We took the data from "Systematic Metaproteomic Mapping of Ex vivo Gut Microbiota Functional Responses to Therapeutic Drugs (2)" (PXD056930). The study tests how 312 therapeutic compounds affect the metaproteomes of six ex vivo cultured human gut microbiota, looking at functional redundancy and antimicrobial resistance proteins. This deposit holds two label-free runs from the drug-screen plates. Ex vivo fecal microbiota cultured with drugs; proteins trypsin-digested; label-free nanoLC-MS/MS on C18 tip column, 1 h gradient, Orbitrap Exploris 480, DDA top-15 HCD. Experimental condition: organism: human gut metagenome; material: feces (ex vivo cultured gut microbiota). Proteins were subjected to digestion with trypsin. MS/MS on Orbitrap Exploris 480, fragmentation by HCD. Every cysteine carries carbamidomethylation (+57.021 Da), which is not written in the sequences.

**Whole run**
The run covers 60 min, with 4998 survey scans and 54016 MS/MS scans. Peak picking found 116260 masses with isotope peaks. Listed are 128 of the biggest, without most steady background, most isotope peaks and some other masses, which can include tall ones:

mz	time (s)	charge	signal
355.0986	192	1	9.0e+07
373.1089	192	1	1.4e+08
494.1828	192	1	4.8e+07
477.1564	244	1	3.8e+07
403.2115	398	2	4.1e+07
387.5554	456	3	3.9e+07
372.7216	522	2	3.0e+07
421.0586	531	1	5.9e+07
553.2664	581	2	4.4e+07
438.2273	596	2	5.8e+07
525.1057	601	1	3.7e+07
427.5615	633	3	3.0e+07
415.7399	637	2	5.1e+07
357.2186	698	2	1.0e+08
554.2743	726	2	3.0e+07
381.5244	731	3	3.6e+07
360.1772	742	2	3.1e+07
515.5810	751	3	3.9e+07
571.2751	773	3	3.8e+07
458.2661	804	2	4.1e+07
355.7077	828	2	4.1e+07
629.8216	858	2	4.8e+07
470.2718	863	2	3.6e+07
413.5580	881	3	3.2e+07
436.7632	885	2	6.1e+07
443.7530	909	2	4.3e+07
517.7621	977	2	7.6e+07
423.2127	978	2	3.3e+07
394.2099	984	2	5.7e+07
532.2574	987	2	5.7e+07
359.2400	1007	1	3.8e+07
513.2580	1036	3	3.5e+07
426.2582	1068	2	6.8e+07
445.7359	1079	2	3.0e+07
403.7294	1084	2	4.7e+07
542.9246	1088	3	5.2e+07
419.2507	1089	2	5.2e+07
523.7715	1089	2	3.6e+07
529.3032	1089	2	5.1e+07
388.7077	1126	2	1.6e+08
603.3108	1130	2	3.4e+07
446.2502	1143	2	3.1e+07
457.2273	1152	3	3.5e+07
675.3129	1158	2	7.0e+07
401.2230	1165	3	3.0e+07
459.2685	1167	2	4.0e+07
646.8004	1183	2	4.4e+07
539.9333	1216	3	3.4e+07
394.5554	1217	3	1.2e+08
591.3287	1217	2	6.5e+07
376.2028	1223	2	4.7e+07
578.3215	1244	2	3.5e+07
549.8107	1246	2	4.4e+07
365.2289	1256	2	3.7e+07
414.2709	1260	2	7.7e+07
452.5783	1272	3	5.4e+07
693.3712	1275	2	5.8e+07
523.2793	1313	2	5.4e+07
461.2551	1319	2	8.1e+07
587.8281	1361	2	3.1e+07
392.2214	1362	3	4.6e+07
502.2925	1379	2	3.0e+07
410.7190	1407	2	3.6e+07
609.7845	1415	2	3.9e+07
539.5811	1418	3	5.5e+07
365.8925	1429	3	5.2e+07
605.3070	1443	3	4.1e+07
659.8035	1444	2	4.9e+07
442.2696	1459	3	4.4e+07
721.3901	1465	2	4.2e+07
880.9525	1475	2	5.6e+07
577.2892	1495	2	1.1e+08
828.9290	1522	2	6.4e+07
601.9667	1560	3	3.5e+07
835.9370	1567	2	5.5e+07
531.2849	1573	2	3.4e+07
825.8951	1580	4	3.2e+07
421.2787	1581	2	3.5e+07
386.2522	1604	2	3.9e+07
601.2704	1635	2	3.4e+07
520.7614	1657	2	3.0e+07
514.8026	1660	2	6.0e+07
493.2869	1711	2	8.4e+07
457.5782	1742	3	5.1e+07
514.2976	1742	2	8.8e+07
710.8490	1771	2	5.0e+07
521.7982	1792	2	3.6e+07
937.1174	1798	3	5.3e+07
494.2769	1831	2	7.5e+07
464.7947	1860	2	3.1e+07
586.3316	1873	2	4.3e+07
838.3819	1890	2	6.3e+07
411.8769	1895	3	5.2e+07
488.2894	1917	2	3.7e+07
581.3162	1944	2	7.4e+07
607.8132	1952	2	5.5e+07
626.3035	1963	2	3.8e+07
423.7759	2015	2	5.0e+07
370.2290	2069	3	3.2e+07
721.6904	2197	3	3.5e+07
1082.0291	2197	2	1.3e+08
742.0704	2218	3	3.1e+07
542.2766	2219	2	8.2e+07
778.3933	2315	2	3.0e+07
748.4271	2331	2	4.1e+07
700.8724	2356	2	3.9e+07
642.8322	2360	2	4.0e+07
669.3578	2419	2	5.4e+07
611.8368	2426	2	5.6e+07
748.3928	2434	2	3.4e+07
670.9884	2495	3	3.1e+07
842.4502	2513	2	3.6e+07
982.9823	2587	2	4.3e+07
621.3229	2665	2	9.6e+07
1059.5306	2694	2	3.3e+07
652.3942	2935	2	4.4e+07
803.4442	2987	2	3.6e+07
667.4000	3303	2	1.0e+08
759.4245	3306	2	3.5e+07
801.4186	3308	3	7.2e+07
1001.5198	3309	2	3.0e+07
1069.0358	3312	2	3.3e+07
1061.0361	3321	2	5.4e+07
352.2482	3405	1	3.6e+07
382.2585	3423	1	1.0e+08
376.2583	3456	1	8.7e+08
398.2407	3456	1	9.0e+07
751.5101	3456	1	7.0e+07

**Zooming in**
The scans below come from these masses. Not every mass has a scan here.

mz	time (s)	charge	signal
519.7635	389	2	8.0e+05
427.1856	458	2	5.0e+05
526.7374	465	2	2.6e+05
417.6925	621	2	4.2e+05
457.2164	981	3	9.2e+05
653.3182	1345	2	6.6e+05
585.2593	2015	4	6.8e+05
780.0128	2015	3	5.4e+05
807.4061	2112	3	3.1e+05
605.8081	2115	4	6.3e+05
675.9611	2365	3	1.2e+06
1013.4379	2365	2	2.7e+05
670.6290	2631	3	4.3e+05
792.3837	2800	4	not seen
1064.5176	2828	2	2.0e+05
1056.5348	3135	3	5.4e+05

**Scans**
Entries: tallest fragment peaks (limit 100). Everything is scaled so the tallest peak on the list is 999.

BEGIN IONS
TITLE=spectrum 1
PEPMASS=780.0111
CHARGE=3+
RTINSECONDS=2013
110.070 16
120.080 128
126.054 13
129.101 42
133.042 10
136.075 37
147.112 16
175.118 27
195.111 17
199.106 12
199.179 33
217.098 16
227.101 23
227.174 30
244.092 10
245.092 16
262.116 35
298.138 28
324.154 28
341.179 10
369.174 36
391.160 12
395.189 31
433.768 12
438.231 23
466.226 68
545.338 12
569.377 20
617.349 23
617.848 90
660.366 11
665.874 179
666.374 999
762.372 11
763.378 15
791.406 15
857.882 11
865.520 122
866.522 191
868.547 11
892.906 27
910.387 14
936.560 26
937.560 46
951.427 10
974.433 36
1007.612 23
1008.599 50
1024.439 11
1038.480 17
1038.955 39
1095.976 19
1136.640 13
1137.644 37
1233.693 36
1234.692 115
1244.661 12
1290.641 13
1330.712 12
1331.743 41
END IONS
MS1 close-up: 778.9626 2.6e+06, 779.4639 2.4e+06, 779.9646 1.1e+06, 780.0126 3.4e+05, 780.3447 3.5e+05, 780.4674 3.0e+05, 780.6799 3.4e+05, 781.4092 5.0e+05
Explained peaks:
mz,ion
147.11,y1+ +K
545.34,y4+ +ELR
660.37,y5+ +D
791.41,y6+ +M
951.43,y7+ +C
1038.48,y8+ +S
892.91,y15++
974.43,y16++ +Y
1038.96,y17++ +E
1095.98,y18++ +N
262.12,b2+ +FN
391.16,b3+ +E
1024.44,b9+
129.10,y1-H2O+
245.09,b2-NH3+
120.08,immonium F
133.04,immonium C(cam)
136.08,immonium Y
Best hit: FNEYAGRGEFESCMDELRK
Estimated confidence: probable
Close rivals: none close
Likely interfering peptide: LLPPEAAPAQPILAR (2+, m/z 778.96): y1+ 175.12, b2+ 227.17, y5+ 569.38, y8+ 865.52, y9+ 936.56, y11+ 1136.64, y12+ 1233.69

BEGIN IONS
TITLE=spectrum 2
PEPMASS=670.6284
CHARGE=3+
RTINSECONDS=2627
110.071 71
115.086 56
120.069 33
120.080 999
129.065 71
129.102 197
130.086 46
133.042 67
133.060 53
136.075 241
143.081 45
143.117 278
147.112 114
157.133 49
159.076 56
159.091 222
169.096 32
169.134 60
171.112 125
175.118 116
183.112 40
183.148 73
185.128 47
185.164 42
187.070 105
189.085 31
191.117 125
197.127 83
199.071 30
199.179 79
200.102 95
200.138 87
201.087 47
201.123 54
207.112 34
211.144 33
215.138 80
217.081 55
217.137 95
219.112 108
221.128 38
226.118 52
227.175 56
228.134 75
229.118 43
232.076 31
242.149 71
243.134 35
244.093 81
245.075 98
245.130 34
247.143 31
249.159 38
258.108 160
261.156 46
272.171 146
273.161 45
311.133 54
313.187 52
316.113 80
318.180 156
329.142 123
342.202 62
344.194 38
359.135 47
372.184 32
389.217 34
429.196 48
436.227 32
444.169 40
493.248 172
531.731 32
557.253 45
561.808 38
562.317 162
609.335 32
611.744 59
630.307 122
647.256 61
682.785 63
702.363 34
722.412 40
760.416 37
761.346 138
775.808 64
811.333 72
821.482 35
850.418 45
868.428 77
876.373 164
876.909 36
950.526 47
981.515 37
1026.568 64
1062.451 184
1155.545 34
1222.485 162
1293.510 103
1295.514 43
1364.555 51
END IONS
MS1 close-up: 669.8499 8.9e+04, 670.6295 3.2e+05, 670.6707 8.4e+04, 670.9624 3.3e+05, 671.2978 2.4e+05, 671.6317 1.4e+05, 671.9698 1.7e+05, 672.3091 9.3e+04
Explained peaks:
mz,ion
175.12,y1+ +R
436.23,y3+ +FN
493.25,y4+ +G
630.31,y5+ +H
761.35,y6+ +M
876.37,y7+ +D
1062.45,y8+ +W
531.73,y8++
1222.49,y9+ +C
611.74,y9++
1293.51,y10+ +A
647.26,y10++
1364.56,y11+ +A
682.79,y11++
775.81,y13++ +GE
811.33,y14++ +A
171.11,b2+ +GL
318.18,b3+ +F
389.22,b4+ +A
143.12,a2+
115.09,int. AA-CO
129.07,int. AG
143.08,int. AA
159.08,int. GE-CO
187.07,int. GE
191.12,int. FA-CO
200.10,int. AAG
201.09,int. EA
219.11,int. FA
232.08,int. AC
258.11,int. AGE
261.16,int. LF
329.14,int. AAGE
110.07,immonium H
120.08,immonium F
133.04,immonium C(cam)
159.09,immonium W
Best hit: GLFAAGEAACWDMHGFNR
Estimated confidence: confident
Close rivals: none close

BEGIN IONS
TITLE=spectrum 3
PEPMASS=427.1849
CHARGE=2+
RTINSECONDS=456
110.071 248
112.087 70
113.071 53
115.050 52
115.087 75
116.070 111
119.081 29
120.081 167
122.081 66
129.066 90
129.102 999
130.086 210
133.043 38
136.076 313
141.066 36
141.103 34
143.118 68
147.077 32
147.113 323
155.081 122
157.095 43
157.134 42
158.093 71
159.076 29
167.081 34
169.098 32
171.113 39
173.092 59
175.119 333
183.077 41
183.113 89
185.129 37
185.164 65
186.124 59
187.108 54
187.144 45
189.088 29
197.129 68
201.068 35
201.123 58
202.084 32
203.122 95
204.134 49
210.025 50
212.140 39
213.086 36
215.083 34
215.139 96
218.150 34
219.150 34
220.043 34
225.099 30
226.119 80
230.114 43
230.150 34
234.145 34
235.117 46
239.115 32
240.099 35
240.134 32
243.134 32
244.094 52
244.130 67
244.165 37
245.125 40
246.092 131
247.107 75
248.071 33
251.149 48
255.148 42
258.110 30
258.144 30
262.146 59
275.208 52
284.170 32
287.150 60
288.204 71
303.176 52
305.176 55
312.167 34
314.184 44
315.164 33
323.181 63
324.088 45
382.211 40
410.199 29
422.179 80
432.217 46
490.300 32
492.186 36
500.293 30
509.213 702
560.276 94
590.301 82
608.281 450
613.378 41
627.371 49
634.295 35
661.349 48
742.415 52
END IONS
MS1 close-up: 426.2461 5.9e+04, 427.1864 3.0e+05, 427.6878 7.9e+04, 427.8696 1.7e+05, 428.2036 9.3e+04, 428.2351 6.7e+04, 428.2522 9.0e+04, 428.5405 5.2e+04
Explained peaks:
mz,ion
175.12,y1+ +R
422.18,y3+ +CS
509.21,y4+ +S
608.28,y5+ +V
115.05,b2+ +GG
246.09,b3+ +M
158.09,y1-NH3+
245.13,y2-NH3+
492.19,y4-NH3+
112.09,immonium R-NH3
133.04,immonium C(cam)
Best hit: GGMVSCSR
Estimated confidence: probable
Close rivals: none close

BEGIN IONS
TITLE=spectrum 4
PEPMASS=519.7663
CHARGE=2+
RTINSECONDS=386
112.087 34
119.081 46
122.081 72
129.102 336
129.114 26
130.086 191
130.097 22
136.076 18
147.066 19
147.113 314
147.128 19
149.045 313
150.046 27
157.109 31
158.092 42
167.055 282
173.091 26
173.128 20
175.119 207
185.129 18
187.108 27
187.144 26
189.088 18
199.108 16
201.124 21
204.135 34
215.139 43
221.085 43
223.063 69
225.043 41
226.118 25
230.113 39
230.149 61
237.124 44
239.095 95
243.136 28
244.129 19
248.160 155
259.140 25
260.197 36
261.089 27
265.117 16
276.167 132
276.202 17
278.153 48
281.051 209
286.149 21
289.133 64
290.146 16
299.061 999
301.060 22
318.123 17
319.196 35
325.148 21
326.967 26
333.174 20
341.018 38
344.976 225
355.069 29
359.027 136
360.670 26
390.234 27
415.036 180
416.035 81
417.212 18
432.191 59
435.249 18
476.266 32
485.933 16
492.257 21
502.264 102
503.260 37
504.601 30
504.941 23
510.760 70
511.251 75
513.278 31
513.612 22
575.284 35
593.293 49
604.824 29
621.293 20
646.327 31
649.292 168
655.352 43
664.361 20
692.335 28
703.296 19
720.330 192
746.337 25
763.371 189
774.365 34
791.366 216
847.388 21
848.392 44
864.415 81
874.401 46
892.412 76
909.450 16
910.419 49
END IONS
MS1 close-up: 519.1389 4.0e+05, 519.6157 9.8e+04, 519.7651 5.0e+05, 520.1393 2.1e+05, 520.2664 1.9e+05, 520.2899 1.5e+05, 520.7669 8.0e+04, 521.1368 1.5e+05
Explained peaks:
mz,ion
147.11,y1+ +K
248.16,y2+ +T
319.20,y3+ +A
390.23,y4+ +A
286.15,b2+ +RE
649.29,b5+ +YAE
325.15,b5++
720.33,b6+ +A
360.67,b6++
791.37,b7+ +A
892.41,b8+ +T
129.10,y1-H2O+
130.09,y1-NH3+
230.15,y2-H2O+
187.11,y4-NH3++
864.42,y8-H2O+
432.19,b3-NH3+
703.30,b6-NH3+
874.40,b8-H2O+
129.11,a1+
621.29,a5+
692.34,a6+
763.37,a7+
510.76,precursor-H2O++
511.25,precursor-NH3++
226.12,int. AAT-H2O
244.13,int. AAT
112.09,immonium R-NH3
136.08,immonium Y
Best hit: REYAEAATK
Estimated confidence: confident
Close rivals: none close

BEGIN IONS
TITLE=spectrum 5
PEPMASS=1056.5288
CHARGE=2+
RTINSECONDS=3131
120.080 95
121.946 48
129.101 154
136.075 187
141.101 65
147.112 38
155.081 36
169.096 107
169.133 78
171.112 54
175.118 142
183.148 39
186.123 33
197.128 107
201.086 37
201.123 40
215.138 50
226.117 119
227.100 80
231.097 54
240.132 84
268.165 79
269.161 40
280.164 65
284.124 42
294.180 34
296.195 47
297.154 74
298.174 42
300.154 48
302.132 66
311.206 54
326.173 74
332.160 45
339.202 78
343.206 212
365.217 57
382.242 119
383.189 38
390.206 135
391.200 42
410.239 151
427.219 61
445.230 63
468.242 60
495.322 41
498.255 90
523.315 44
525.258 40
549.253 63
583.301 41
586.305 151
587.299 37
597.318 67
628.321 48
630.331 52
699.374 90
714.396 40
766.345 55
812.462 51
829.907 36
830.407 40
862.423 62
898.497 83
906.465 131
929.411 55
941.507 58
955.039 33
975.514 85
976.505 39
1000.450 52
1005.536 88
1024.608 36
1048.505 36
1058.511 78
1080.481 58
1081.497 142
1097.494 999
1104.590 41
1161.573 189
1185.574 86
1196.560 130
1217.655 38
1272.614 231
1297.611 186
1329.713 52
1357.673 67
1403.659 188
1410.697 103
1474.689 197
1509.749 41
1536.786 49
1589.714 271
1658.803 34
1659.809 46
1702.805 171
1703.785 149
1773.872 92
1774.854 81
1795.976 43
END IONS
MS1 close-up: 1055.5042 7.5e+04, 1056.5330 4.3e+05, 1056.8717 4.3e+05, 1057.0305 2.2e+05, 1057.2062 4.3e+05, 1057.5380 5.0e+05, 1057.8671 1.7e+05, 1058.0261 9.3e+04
Explained peaks:
mz,ion
175.12,y1+ +R
343.21,y3+ +PA
586.31,y5+ +GW
812.46,y7+ +LI
941.51,y8+ +E
1185.57,y10+ +ED
1272.61,y11+ +S
1403.66,y12+ +M
1474.69,y13+ +A
1589.71,y14+ +D
1702.81,y15+ +L
1773.87,y16+ +A
171.11,b2+ +LG
268.17,b3+ +P
339.20,b4+ +A
410.24,b5+ +A
523.32,b6+ +L
311.21,a4+
382.24,a5+
495.32,a6+
226.12,int. GPA
240.13,int. PAA
297.15,int. GPAA
300.15,int. ALD
468.24,int. PAALD
Best hit: LGPAALDAMSEDELIGWPAR
Estimated confidence: confident
Close rivals: none close
Likely interfering peptide: LKADAEAYLGEPVTEAVITVPAYFNDSQR (3+, m/z 1056.53): y3+ 390.21, b6+ 628.32, y6+ 766.35, b8+ 862.42, y7+ 929.41, b9+ 975.51, y9+ 1097.49, b11+ 1161.57, y10+ 1196.56, y11+ 1297.61, y12+ 1410.70

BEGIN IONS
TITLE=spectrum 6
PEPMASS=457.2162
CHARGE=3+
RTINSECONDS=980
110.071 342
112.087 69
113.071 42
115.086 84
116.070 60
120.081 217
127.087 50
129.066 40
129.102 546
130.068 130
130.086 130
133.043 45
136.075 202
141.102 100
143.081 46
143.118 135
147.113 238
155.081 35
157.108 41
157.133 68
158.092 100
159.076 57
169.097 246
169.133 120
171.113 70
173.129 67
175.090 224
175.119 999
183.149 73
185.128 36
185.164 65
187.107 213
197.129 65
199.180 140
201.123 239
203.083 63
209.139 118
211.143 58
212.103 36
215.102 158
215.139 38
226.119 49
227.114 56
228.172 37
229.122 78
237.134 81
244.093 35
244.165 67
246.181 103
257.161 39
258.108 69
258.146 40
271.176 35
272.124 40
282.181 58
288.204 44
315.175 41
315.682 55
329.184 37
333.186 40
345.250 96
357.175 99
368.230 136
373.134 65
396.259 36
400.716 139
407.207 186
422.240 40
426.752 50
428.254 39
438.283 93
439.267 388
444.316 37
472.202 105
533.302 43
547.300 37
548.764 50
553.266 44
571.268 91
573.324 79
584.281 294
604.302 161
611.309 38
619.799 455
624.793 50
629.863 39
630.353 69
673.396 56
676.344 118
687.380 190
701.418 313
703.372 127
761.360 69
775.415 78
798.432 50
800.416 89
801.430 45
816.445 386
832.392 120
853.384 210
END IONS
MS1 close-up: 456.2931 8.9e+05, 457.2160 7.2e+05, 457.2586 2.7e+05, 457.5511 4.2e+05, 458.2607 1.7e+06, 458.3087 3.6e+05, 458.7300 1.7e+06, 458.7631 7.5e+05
Explained peaks:
mz,ion
175.12,y1+ +R
407.21,y3+ +TM
853.38,y7+
548.76,y9++ +SR
584.28,y10++ +A
619.80,y11++ +A
203.08,b2+ +MA
157.11,y1-H2O+
158.09,y1-NH3+
175.09,a2+
315.18,int. ASR
112.09,immonium R-NH3
136.08,immonium Y
Best hit: MAASRPYADTMR
Estimated confidence: confident
Close rivals: none close

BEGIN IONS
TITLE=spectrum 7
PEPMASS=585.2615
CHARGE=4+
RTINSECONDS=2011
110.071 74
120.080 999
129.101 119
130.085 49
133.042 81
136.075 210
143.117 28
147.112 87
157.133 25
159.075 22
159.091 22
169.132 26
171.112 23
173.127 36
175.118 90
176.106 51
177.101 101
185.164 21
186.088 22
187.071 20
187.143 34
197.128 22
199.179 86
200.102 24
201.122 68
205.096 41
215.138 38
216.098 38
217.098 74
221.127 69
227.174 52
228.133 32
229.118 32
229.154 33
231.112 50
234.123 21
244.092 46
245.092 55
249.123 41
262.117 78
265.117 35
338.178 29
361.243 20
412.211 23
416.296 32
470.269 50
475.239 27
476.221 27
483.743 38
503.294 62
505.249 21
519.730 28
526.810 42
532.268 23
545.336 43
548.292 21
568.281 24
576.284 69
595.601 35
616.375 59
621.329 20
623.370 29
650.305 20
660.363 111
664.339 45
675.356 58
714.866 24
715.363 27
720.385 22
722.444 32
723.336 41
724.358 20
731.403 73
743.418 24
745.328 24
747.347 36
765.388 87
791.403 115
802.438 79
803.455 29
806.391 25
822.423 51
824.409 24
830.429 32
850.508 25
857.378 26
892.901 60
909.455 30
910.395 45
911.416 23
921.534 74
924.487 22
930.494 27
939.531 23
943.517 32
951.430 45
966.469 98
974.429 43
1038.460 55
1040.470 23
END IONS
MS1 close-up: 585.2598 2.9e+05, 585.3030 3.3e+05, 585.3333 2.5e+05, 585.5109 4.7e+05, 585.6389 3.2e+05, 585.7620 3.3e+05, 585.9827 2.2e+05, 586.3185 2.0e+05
The same neutral mass as scan 1, in a different charge state and at about the same time. Recurring here: scan 1's y1+, y4+, y5+, y6+, y7+, y8+, y15++ and y16++.
Explained peaks:
mz,ion
147.11,y1+ +K
416.30,y3+ +LR
545.34,y4+ +E
660.36,y5+ +D
791.40,y6+ +M
951.43,y7+ +C
476.22,y7++
1038.46,y8+ +S
519.73,y8++
857.38,y14++
892.90,y15++ +A
595.60,y15+++
974.43,y16++ +Y
262.12,b2+ +FN
129.10,y1-H2O+
130.09,y1-NH3+
245.09,b2-NH3+
234.12,a2+
120.08,immonium F
133.04,immonium C(cam)
136.08,immonium Y
Best hit: FNEYAGRGEFESCMDELRK
Estimated confidence: confident
Close rivals: none close
Likely interfering peptide: GFGSFSLHYR (2+, m/z 585.79): y1+ 175.12, b2+ 205.10, y2+ 338.18, y3+ 475.24, y5+ 675.36, y6+ 822.42, y7+ 909.46, y8+ 966.47

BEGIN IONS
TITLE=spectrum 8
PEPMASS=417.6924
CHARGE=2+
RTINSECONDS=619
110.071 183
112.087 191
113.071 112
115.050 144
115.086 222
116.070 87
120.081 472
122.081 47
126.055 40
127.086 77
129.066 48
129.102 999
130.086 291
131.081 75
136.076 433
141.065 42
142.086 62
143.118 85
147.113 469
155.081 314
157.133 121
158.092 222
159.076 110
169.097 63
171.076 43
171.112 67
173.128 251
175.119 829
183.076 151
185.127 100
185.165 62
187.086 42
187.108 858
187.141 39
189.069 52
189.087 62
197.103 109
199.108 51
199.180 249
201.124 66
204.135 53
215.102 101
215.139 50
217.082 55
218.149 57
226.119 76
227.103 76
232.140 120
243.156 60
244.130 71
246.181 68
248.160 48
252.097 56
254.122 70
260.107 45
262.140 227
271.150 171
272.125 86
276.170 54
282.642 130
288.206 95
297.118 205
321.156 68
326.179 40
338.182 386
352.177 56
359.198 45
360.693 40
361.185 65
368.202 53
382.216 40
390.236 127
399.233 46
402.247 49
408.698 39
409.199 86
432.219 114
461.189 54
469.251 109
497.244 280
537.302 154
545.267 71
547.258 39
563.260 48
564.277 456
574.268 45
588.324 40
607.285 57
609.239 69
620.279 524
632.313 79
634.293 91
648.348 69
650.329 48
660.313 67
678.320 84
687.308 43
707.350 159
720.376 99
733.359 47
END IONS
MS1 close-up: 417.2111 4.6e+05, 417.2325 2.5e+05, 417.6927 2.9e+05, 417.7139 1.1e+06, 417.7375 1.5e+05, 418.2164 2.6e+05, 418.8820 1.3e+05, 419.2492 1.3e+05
Explained peaks:
mz,ion
175.12,y1+ +R
232.14,y2+ +G
361.19,y3+ +E
432.22,y4+ +A
563.26,y5+ +M
620.28,y6+ +G
215.10,b2+ +DV
272.13,b3+ +G
158.09,y1-NH3+
187.11,a2+
244.13,a3+
260.11,int. GMA
112.09,immonium R-NH3
Best hit: DVGMAEGR
Estimated confidence: confident
Close rivals: none close

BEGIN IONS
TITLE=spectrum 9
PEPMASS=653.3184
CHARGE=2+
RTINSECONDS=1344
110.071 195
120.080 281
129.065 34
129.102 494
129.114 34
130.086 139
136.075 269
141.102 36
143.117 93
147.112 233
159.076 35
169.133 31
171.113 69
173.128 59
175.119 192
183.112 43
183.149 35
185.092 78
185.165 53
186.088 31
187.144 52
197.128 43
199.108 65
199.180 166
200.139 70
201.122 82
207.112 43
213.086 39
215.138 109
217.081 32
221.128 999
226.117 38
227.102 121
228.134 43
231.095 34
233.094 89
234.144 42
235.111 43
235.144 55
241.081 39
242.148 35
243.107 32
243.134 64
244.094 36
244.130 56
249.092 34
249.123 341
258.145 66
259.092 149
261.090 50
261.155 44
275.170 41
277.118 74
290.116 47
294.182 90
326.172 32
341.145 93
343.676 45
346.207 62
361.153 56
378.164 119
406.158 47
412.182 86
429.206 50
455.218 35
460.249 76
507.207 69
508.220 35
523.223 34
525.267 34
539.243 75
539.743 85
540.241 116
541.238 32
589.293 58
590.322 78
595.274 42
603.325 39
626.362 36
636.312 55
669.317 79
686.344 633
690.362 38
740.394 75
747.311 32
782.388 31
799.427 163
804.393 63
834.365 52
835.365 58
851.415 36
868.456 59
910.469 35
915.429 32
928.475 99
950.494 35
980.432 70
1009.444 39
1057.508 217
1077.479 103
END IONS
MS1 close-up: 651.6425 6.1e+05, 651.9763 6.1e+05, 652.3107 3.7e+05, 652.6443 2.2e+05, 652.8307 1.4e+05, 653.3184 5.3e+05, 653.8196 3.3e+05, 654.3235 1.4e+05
Explained peaks:
mz,ion
147.11,y1+ +K
275.17,y2+ +Q
346.21,y3+ +A
460.25,y4+ +N
589.29,y5+ +E
686.34,y6+ +P
343.68,y6++
799.43,y7+ +L
928.48,y8+ +E
1057.51,y9+ +E
249.12,b2+ +TF
378.16,b3+ +E
507.21,b4+ +E
129.10,y1-H2O+
130.09,y1-NH3+
258.15,y2-NH3+
669.32,y6-NH3+
221.13,a2+
186.09,int. NA
199.11,int. PE-CO
215.14,int. EL-CO
227.10,int. PE
231.10,int. EE-CO
241.08,int. EE-H2O
243.13,int. EL
244.09,int. EN
259.09,int. EE
277.12,int. FE
341.15,int. PEN
406.16,int. FEE
412.18,int. PENA
540.24,int. PENAQ
120.08,immonium F
Best hit: TFEELPENAQK
Estimated confidence: confident
Close rivals: none close

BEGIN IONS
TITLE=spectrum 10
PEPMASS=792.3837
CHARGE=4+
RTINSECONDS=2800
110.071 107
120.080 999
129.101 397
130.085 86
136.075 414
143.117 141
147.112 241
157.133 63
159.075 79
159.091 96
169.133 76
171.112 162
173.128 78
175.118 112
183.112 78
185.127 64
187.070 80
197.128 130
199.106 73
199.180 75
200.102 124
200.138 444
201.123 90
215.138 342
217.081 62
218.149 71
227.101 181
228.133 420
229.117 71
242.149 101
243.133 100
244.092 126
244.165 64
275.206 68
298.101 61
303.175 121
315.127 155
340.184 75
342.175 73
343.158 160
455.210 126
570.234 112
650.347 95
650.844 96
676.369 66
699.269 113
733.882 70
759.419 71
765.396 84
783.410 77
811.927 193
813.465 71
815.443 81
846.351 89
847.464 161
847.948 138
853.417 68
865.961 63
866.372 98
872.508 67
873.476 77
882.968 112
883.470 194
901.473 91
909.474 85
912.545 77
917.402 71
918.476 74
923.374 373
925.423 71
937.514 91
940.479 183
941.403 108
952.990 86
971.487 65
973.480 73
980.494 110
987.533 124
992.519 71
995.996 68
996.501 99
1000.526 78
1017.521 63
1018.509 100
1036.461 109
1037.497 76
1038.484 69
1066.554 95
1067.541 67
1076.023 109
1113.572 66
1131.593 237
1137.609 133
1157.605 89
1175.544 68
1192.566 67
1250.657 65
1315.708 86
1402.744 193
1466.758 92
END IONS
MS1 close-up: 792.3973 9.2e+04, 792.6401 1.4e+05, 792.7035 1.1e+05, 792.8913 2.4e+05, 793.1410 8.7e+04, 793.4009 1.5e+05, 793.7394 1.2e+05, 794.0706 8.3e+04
Explained peaks:
mz,ion
147.11,y1+ +K
275.21,y2+ +K
937.51,y7+
1066.55,y8+ +E
1137.61,y9+ +A
676.37,y11++ +TL
1466.76,y12+ +D
733.88,y12++
783.41,y13++ +V
811.93,y14++ +G
882.97,y16++ +AA
940.48,y17++ +D
1113.57,y20++ +FAQ
243.13,b2+ +EL
340.18,b3+ +P
941.40,b8+
129.10,y1-H2O+
130.09,y1-NH3+
996.00,y18-NH3++
215.14,a2+
200.10,int. AAG
228.13,int. AGV
315.13,int. AQD
343.16,int. AGVD
455.21,int. PELD
570.23,int. PELDD
120.08,immonium F
136.08,immonium Y
883.47,y16++ M+1
996.50,y18-NH3++ M+1
Best hit: ELPELDDEFAQDAAGVDTLAEYKEEIKK
Estimated confidence: probable
Close rivals: none close

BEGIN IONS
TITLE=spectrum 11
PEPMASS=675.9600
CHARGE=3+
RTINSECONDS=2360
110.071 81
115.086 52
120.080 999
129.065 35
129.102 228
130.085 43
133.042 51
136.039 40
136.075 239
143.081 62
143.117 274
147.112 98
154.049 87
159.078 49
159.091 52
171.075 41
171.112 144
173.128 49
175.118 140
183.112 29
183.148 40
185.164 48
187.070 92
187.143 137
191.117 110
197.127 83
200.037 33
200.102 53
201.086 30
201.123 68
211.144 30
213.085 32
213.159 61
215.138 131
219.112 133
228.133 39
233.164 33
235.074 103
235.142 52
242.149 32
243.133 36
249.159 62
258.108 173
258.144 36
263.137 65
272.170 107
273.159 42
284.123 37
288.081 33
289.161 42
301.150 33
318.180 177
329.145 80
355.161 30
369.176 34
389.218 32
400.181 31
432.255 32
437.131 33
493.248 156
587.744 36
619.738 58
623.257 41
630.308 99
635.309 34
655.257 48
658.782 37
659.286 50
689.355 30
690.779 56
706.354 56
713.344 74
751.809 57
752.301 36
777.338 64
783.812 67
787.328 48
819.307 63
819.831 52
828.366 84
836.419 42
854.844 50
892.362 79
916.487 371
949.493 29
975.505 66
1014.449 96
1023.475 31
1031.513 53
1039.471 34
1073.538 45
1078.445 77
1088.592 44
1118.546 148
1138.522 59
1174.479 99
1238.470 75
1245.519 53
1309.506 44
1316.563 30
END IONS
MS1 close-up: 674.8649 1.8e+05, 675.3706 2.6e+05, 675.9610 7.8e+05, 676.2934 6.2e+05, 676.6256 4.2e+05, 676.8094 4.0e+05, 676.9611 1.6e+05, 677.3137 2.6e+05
Against scan 2, this peptide measures about 15.99 Da heavier. Recurring here: scan 2's b2+, b3+, b4+, y1+, y4+ and y5+. Shifted by that mass, divided by the ion's charge: scan 2's y6+ to 777.34, y7+ to 892.36, y8+ to 1078.45, y9+ to 1238.47, y9++ to 619.74.
Explained peaks:
mz,ion
175.12,y1+ +R
289.16,y2+ +N
493.25,y4+ +GF
630.31,y5+ +H
777.34,y6+ +M(ox)
892.36,y7+ +D
1078.45,y8+ +W
1238.47,y9+ +C
619.74,y9++
1309.51,y10+ +A
655.26,y10++
690.78,y11++ +A
783.81,y13++ +GE
854.84,y15++ +AA
171.11,b2+ +GL
318.18,b3+ +F
389.22,b4+ +A
713.34,y6-CH4SO+
828.37,y7-CH4SO+
1014.45,y8-CH4SO+
1174.48,y9-CH4SO+
587.74,y9-CH4SO++
1245.52,y10-CH4SO+
623.26,y10-CH4SO++
658.78,y11-CH4SO++
751.81,y13-CH4SO++
143.12,a2+
200.10,int. AAG
258.11,int. AGE
329.15,int. AAGE
110.07,immonium H
120.08,immonium F
133.04,immonium C(cam)
159.09,immonium W
659.29,y11-CH4SO++ M+1
Best hit: GLFAAGEAACWDM(ox)HGFNR
Estimated confidence: confident
Close rivals: none close

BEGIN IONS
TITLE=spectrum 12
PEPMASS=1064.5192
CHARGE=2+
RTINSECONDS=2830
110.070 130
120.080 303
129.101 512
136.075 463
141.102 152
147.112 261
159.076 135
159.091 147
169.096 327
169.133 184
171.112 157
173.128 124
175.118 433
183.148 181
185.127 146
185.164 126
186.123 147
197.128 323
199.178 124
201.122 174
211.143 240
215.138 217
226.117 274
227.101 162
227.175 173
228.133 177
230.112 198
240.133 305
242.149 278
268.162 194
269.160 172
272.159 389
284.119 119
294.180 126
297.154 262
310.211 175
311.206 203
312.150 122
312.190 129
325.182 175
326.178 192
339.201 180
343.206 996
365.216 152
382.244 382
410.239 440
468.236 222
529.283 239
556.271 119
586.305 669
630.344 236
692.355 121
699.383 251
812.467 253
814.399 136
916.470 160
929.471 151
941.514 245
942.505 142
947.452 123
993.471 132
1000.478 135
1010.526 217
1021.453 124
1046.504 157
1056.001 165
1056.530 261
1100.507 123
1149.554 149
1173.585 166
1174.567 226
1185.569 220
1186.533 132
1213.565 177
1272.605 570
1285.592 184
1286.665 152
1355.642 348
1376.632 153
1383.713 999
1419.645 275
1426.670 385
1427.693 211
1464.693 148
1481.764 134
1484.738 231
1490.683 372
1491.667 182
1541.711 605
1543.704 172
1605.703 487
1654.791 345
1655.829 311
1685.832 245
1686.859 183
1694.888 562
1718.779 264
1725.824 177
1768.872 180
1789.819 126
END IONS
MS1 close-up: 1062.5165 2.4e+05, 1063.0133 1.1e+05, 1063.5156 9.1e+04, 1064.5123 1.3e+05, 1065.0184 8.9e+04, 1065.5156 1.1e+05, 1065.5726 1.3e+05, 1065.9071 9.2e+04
Relative to scan 5, this peptide measures about 15.98 Da heavier. Recurring here: that scan's b5+, y1+, y3+, y5+, y7+, y8+, y10+ and y11+. Shifted by that mass: scan 5's y12+ to 1419.65, y13+ to 1490.68, y14+ to 1605.70, y15+ to 1718.78, y16+ to 1789.82.
Explained peaks:
mz,ion
175.12,y1+ +R
343.21,y3+ +PA
529.28,y4+ +W
586.31,y5+ +G
699.38,y6+ +I
812.47,y7+ +L
941.51,y8+ +E
1056.53,y9+ +D
1185.57,y10+ +E
1272.61,y11+ +S
1419.65,y12+ +M(ox)
1490.68,y13+ +A
1605.70,y14+ +D
1718.78,y15+ +L
1789.82,y16+ +A
171.11,b2+ +LG
268.16,b3+ +P
339.20,b4+ +A
410.24,b5+ +A
326.18,y3-NH3+
1355.64,y12-CH4SO+
1541.71,y14-CH4SO+
1654.79,y15-CH4SO+
1725.82,y16-CH4SO+
311.21,a4+
382.24,a5+
1056.00,precursor-NH3++
226.12,int. GPA
240.13,int. PAA
297.15,int. GPAA
159.09,immonium W
Best hit: LGPAALDAM(ox)SEDELIGWPAR
Estimated confidence: confident
Close rivals: none close

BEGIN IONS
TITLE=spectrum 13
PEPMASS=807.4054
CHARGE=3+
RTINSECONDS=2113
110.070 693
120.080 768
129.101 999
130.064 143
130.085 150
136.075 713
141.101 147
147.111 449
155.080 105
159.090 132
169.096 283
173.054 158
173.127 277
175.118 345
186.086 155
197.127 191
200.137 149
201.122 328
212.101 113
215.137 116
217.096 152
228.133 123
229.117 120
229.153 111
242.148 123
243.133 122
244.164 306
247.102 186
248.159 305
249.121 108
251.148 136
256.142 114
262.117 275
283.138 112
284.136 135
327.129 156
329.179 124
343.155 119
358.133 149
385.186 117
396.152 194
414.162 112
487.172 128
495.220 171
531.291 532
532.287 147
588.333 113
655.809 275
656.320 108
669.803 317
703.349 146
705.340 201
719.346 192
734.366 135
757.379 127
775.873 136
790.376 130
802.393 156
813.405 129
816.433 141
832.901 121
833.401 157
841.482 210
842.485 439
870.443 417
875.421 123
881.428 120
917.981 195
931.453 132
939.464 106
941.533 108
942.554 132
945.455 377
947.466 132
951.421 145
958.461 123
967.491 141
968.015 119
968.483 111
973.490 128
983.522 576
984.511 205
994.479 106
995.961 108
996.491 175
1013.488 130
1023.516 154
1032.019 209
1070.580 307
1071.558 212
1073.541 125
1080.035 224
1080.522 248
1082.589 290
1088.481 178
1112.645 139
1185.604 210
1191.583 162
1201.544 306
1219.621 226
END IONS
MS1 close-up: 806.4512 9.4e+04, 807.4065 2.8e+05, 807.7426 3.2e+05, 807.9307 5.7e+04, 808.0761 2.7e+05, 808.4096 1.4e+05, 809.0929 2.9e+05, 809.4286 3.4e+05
Explained peaks:
mz,ion
147.11,y1+ +K
248.16,y2+ +T
531.29,y4+ +PW
813.41,y7+ +GPQ
870.44,y8+ +G
983.52,y9+ +L
1082.59,y10+ +V
917.98,y16++
1032.02,y18++ +EV
173.05,b2+ +DG
358.13,b4+ +GQ
487.17,b5+ +E
951.42,b9+
1088.48,b10+ +H
1201.54,b11+ +I
669.80,b12++ +H
719.35,b13++ +V
775.87,b14++ +L
832.90,b16++ +GG
881.43,b17++ +P
945.46,b18++ +Q
129.10,y1-H2O+
130.09,y1-NH3+
1023.52,y18-NH3++
212.10,int. GGP
228.13,int. LGG
283.14,int. GPQ
385.19,int. PWT
110.07,immonium H
159.09,immonium W
833.40,b16++ M+1
Best hit: DGGQEVDHLHIHVLGGPQPWTK
Estimated confidence: confident
Close rivals: none close

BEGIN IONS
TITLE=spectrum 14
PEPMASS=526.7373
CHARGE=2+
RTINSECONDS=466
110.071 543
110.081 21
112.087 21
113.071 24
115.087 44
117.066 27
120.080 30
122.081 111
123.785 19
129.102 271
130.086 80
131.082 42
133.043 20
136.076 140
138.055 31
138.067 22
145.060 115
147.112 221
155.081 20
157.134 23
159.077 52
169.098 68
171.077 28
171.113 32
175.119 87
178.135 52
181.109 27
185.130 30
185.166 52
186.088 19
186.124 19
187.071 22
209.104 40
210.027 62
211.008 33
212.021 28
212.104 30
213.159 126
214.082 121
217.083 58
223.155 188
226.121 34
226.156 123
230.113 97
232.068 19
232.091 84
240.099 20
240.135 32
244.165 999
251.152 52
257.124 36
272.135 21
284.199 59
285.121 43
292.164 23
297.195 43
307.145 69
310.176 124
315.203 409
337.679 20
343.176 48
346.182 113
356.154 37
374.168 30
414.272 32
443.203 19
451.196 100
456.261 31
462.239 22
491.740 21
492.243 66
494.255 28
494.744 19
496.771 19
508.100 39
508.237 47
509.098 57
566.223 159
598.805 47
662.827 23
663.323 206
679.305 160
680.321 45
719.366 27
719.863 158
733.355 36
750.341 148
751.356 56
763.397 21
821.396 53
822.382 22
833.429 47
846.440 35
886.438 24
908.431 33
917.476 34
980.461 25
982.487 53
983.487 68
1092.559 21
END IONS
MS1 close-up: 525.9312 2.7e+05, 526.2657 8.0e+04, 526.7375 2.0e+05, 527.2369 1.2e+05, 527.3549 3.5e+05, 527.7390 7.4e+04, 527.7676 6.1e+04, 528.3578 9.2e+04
Explained peaks:
mz,ion
147.11,y1+ +K
307.15,y2+ +C
451.20,y4+ +GS
566.22,y5+ +D
679.31,y6+ +L
750.34,y7+ +A
821.40,y8+ +A
908.43,y9+ +S
145.06,b2+ +SG
232.09,b3+ +S
374.17,b5+ +AA
129.10,y1-H2O+
130.09,y1-NH3+
214.08,b3-H2O+
285.12,b4-H2O+
356.15,b5-H2O+
117.07,a2+
133.04,immonium C(cam)
Best hit: SGSAALDGSCK
Estimated confidence: confident
Close rivals: none close

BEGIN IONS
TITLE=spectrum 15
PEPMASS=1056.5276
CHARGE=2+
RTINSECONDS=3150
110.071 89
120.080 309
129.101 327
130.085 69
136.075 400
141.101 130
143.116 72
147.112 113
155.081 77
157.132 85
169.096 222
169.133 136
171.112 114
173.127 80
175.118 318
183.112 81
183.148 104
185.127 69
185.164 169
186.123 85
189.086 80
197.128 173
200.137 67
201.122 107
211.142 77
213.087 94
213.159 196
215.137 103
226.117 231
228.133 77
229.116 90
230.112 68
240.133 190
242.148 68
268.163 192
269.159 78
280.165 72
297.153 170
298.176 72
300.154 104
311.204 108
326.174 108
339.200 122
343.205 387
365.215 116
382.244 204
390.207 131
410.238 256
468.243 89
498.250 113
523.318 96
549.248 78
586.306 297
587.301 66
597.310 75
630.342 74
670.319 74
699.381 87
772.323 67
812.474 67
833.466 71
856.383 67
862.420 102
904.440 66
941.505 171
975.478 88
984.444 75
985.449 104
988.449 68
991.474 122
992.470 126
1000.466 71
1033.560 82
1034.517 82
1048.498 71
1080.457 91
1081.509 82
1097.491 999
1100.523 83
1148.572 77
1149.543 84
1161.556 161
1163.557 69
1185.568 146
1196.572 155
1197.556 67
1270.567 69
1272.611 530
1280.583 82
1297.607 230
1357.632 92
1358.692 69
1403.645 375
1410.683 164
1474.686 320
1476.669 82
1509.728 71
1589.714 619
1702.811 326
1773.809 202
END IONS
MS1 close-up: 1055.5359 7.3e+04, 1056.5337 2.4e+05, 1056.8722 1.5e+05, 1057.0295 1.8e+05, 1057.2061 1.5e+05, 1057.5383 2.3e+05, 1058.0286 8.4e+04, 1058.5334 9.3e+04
Same precursor as scan 5 and at about the same time. Shared peaks include that scan's y7+, y8+, y10+, y11+, y12+, y13+, y14+ and y15+.
Explained peaks:
mz,ion
175.12,y1+ +R
343.21,y3+ +PA
586.31,y5+ +GW
699.38,y6+ +I
812.47,y7+ +L
941.51,y8+ +E
1185.57,y10+ +ED
1272.61,y11+ +S
1403.65,y12+ +M
1474.69,y13+ +A
1589.71,y14+ +D
1702.81,y15+ +L
1773.81,y16+ +A
171.11,b2+ +LG
268.16,b3+ +P
339.20,b4+ +A
410.24,b5+ +A
523.32,b6+ +L
326.17,y3-NH3+
991.47,y19-NH3++
143.12,a2+
311.20,a4+
382.24,a5+
226.12,int. GPA
240.13,int. PAA
297.15,int. GPAA
300.15,int. ALD
468.24,int. PAALD
Best hit: LGPAALDAMSEDELIGWPAR
Estimated confidence: confident
Close rivals: none close
Likely interfering peptide: LKADAEAYLGEPVTEAVITVPAYFNDSQR (3+, m/z 1056.53): y3+ 390.21, b8+ 862.42, y9+ 1097.49, y11+ 1297.61, y12+ 1410.68

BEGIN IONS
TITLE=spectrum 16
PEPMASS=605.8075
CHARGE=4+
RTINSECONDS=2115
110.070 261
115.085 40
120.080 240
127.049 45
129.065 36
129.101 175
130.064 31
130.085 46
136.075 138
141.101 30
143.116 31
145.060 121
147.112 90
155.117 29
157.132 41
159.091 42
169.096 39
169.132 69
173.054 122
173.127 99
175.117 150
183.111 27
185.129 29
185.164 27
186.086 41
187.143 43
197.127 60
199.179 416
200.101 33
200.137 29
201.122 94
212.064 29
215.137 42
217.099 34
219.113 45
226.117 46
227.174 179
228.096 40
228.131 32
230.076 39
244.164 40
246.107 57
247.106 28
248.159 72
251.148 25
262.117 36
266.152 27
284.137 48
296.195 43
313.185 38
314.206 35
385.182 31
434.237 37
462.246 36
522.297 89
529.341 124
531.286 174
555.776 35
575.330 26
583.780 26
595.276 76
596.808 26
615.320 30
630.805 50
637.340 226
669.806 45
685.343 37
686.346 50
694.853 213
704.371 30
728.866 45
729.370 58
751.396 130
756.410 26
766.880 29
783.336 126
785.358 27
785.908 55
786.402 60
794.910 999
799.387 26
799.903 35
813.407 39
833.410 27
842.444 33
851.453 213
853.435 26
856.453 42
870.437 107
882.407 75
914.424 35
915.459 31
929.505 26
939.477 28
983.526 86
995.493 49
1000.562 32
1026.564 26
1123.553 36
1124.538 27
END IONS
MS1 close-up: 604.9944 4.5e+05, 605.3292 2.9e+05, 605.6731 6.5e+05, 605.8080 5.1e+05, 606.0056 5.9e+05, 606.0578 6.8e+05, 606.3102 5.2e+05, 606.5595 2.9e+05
Same neutral mass as scan 13, at another charge and at about the same time. The peaks in common include scan 13's b2+, b12++, y1+, y2+, y4+, y7+, y8+ and y9+.
Explained peaks:
mz,ion
147.11,y1+ +K
248.16,y2+ +T
434.24,y3+ +W
531.29,y4+ +P
266.15,y4++
756.41,y6+ +PQ
813.41,y7+ +G
870.44,y8+ +G
983.53,y9+ +L
173.05,b2+ +DG
230.08,b3+ +G
669.81,b12++
129.10,y1-H2O+
130.09,y1-NH3+
851.45,y15-H2O++
212.06,b3-H2O+
766.88,b14-H2O++
145.06,a2+
110.07,immonium H
159.09,immonium W
Best hit: DGGQEVDHLHIHVLGGPQPWTK
Estimated confidence: probable
Close rivals: none close

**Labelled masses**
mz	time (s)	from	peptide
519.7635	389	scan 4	REYAEAATK
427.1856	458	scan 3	GGMVSCSR
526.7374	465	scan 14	SGSAALDGSCK
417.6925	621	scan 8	DVGMAEGR
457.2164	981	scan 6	MAASRPYADTMR
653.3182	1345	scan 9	TFEELPENAQK
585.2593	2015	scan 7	FNEYAGRGEFESCMDELRK
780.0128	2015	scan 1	FNEYAGRGEFESCMDELRK
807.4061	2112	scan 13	DGGQEVDHLHIHVLGGPQPWTK
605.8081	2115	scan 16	DGGQEVDHLHIHVLGGPQPWTK
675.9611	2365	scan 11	GLFAAGEAACWDM(ox)HGFNR
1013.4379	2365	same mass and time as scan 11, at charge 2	GLFAAGEAACWDM(ox)HGFNR
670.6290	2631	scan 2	GLFAAGEAACWDMHGFNR
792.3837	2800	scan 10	ELPELDDEFAQDAAGVDTLAEYKEEIKK
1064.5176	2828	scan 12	LGPAALDAM(ox)SEDELIGWPAR
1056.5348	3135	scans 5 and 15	LGPAALDAMSEDELIGWPAR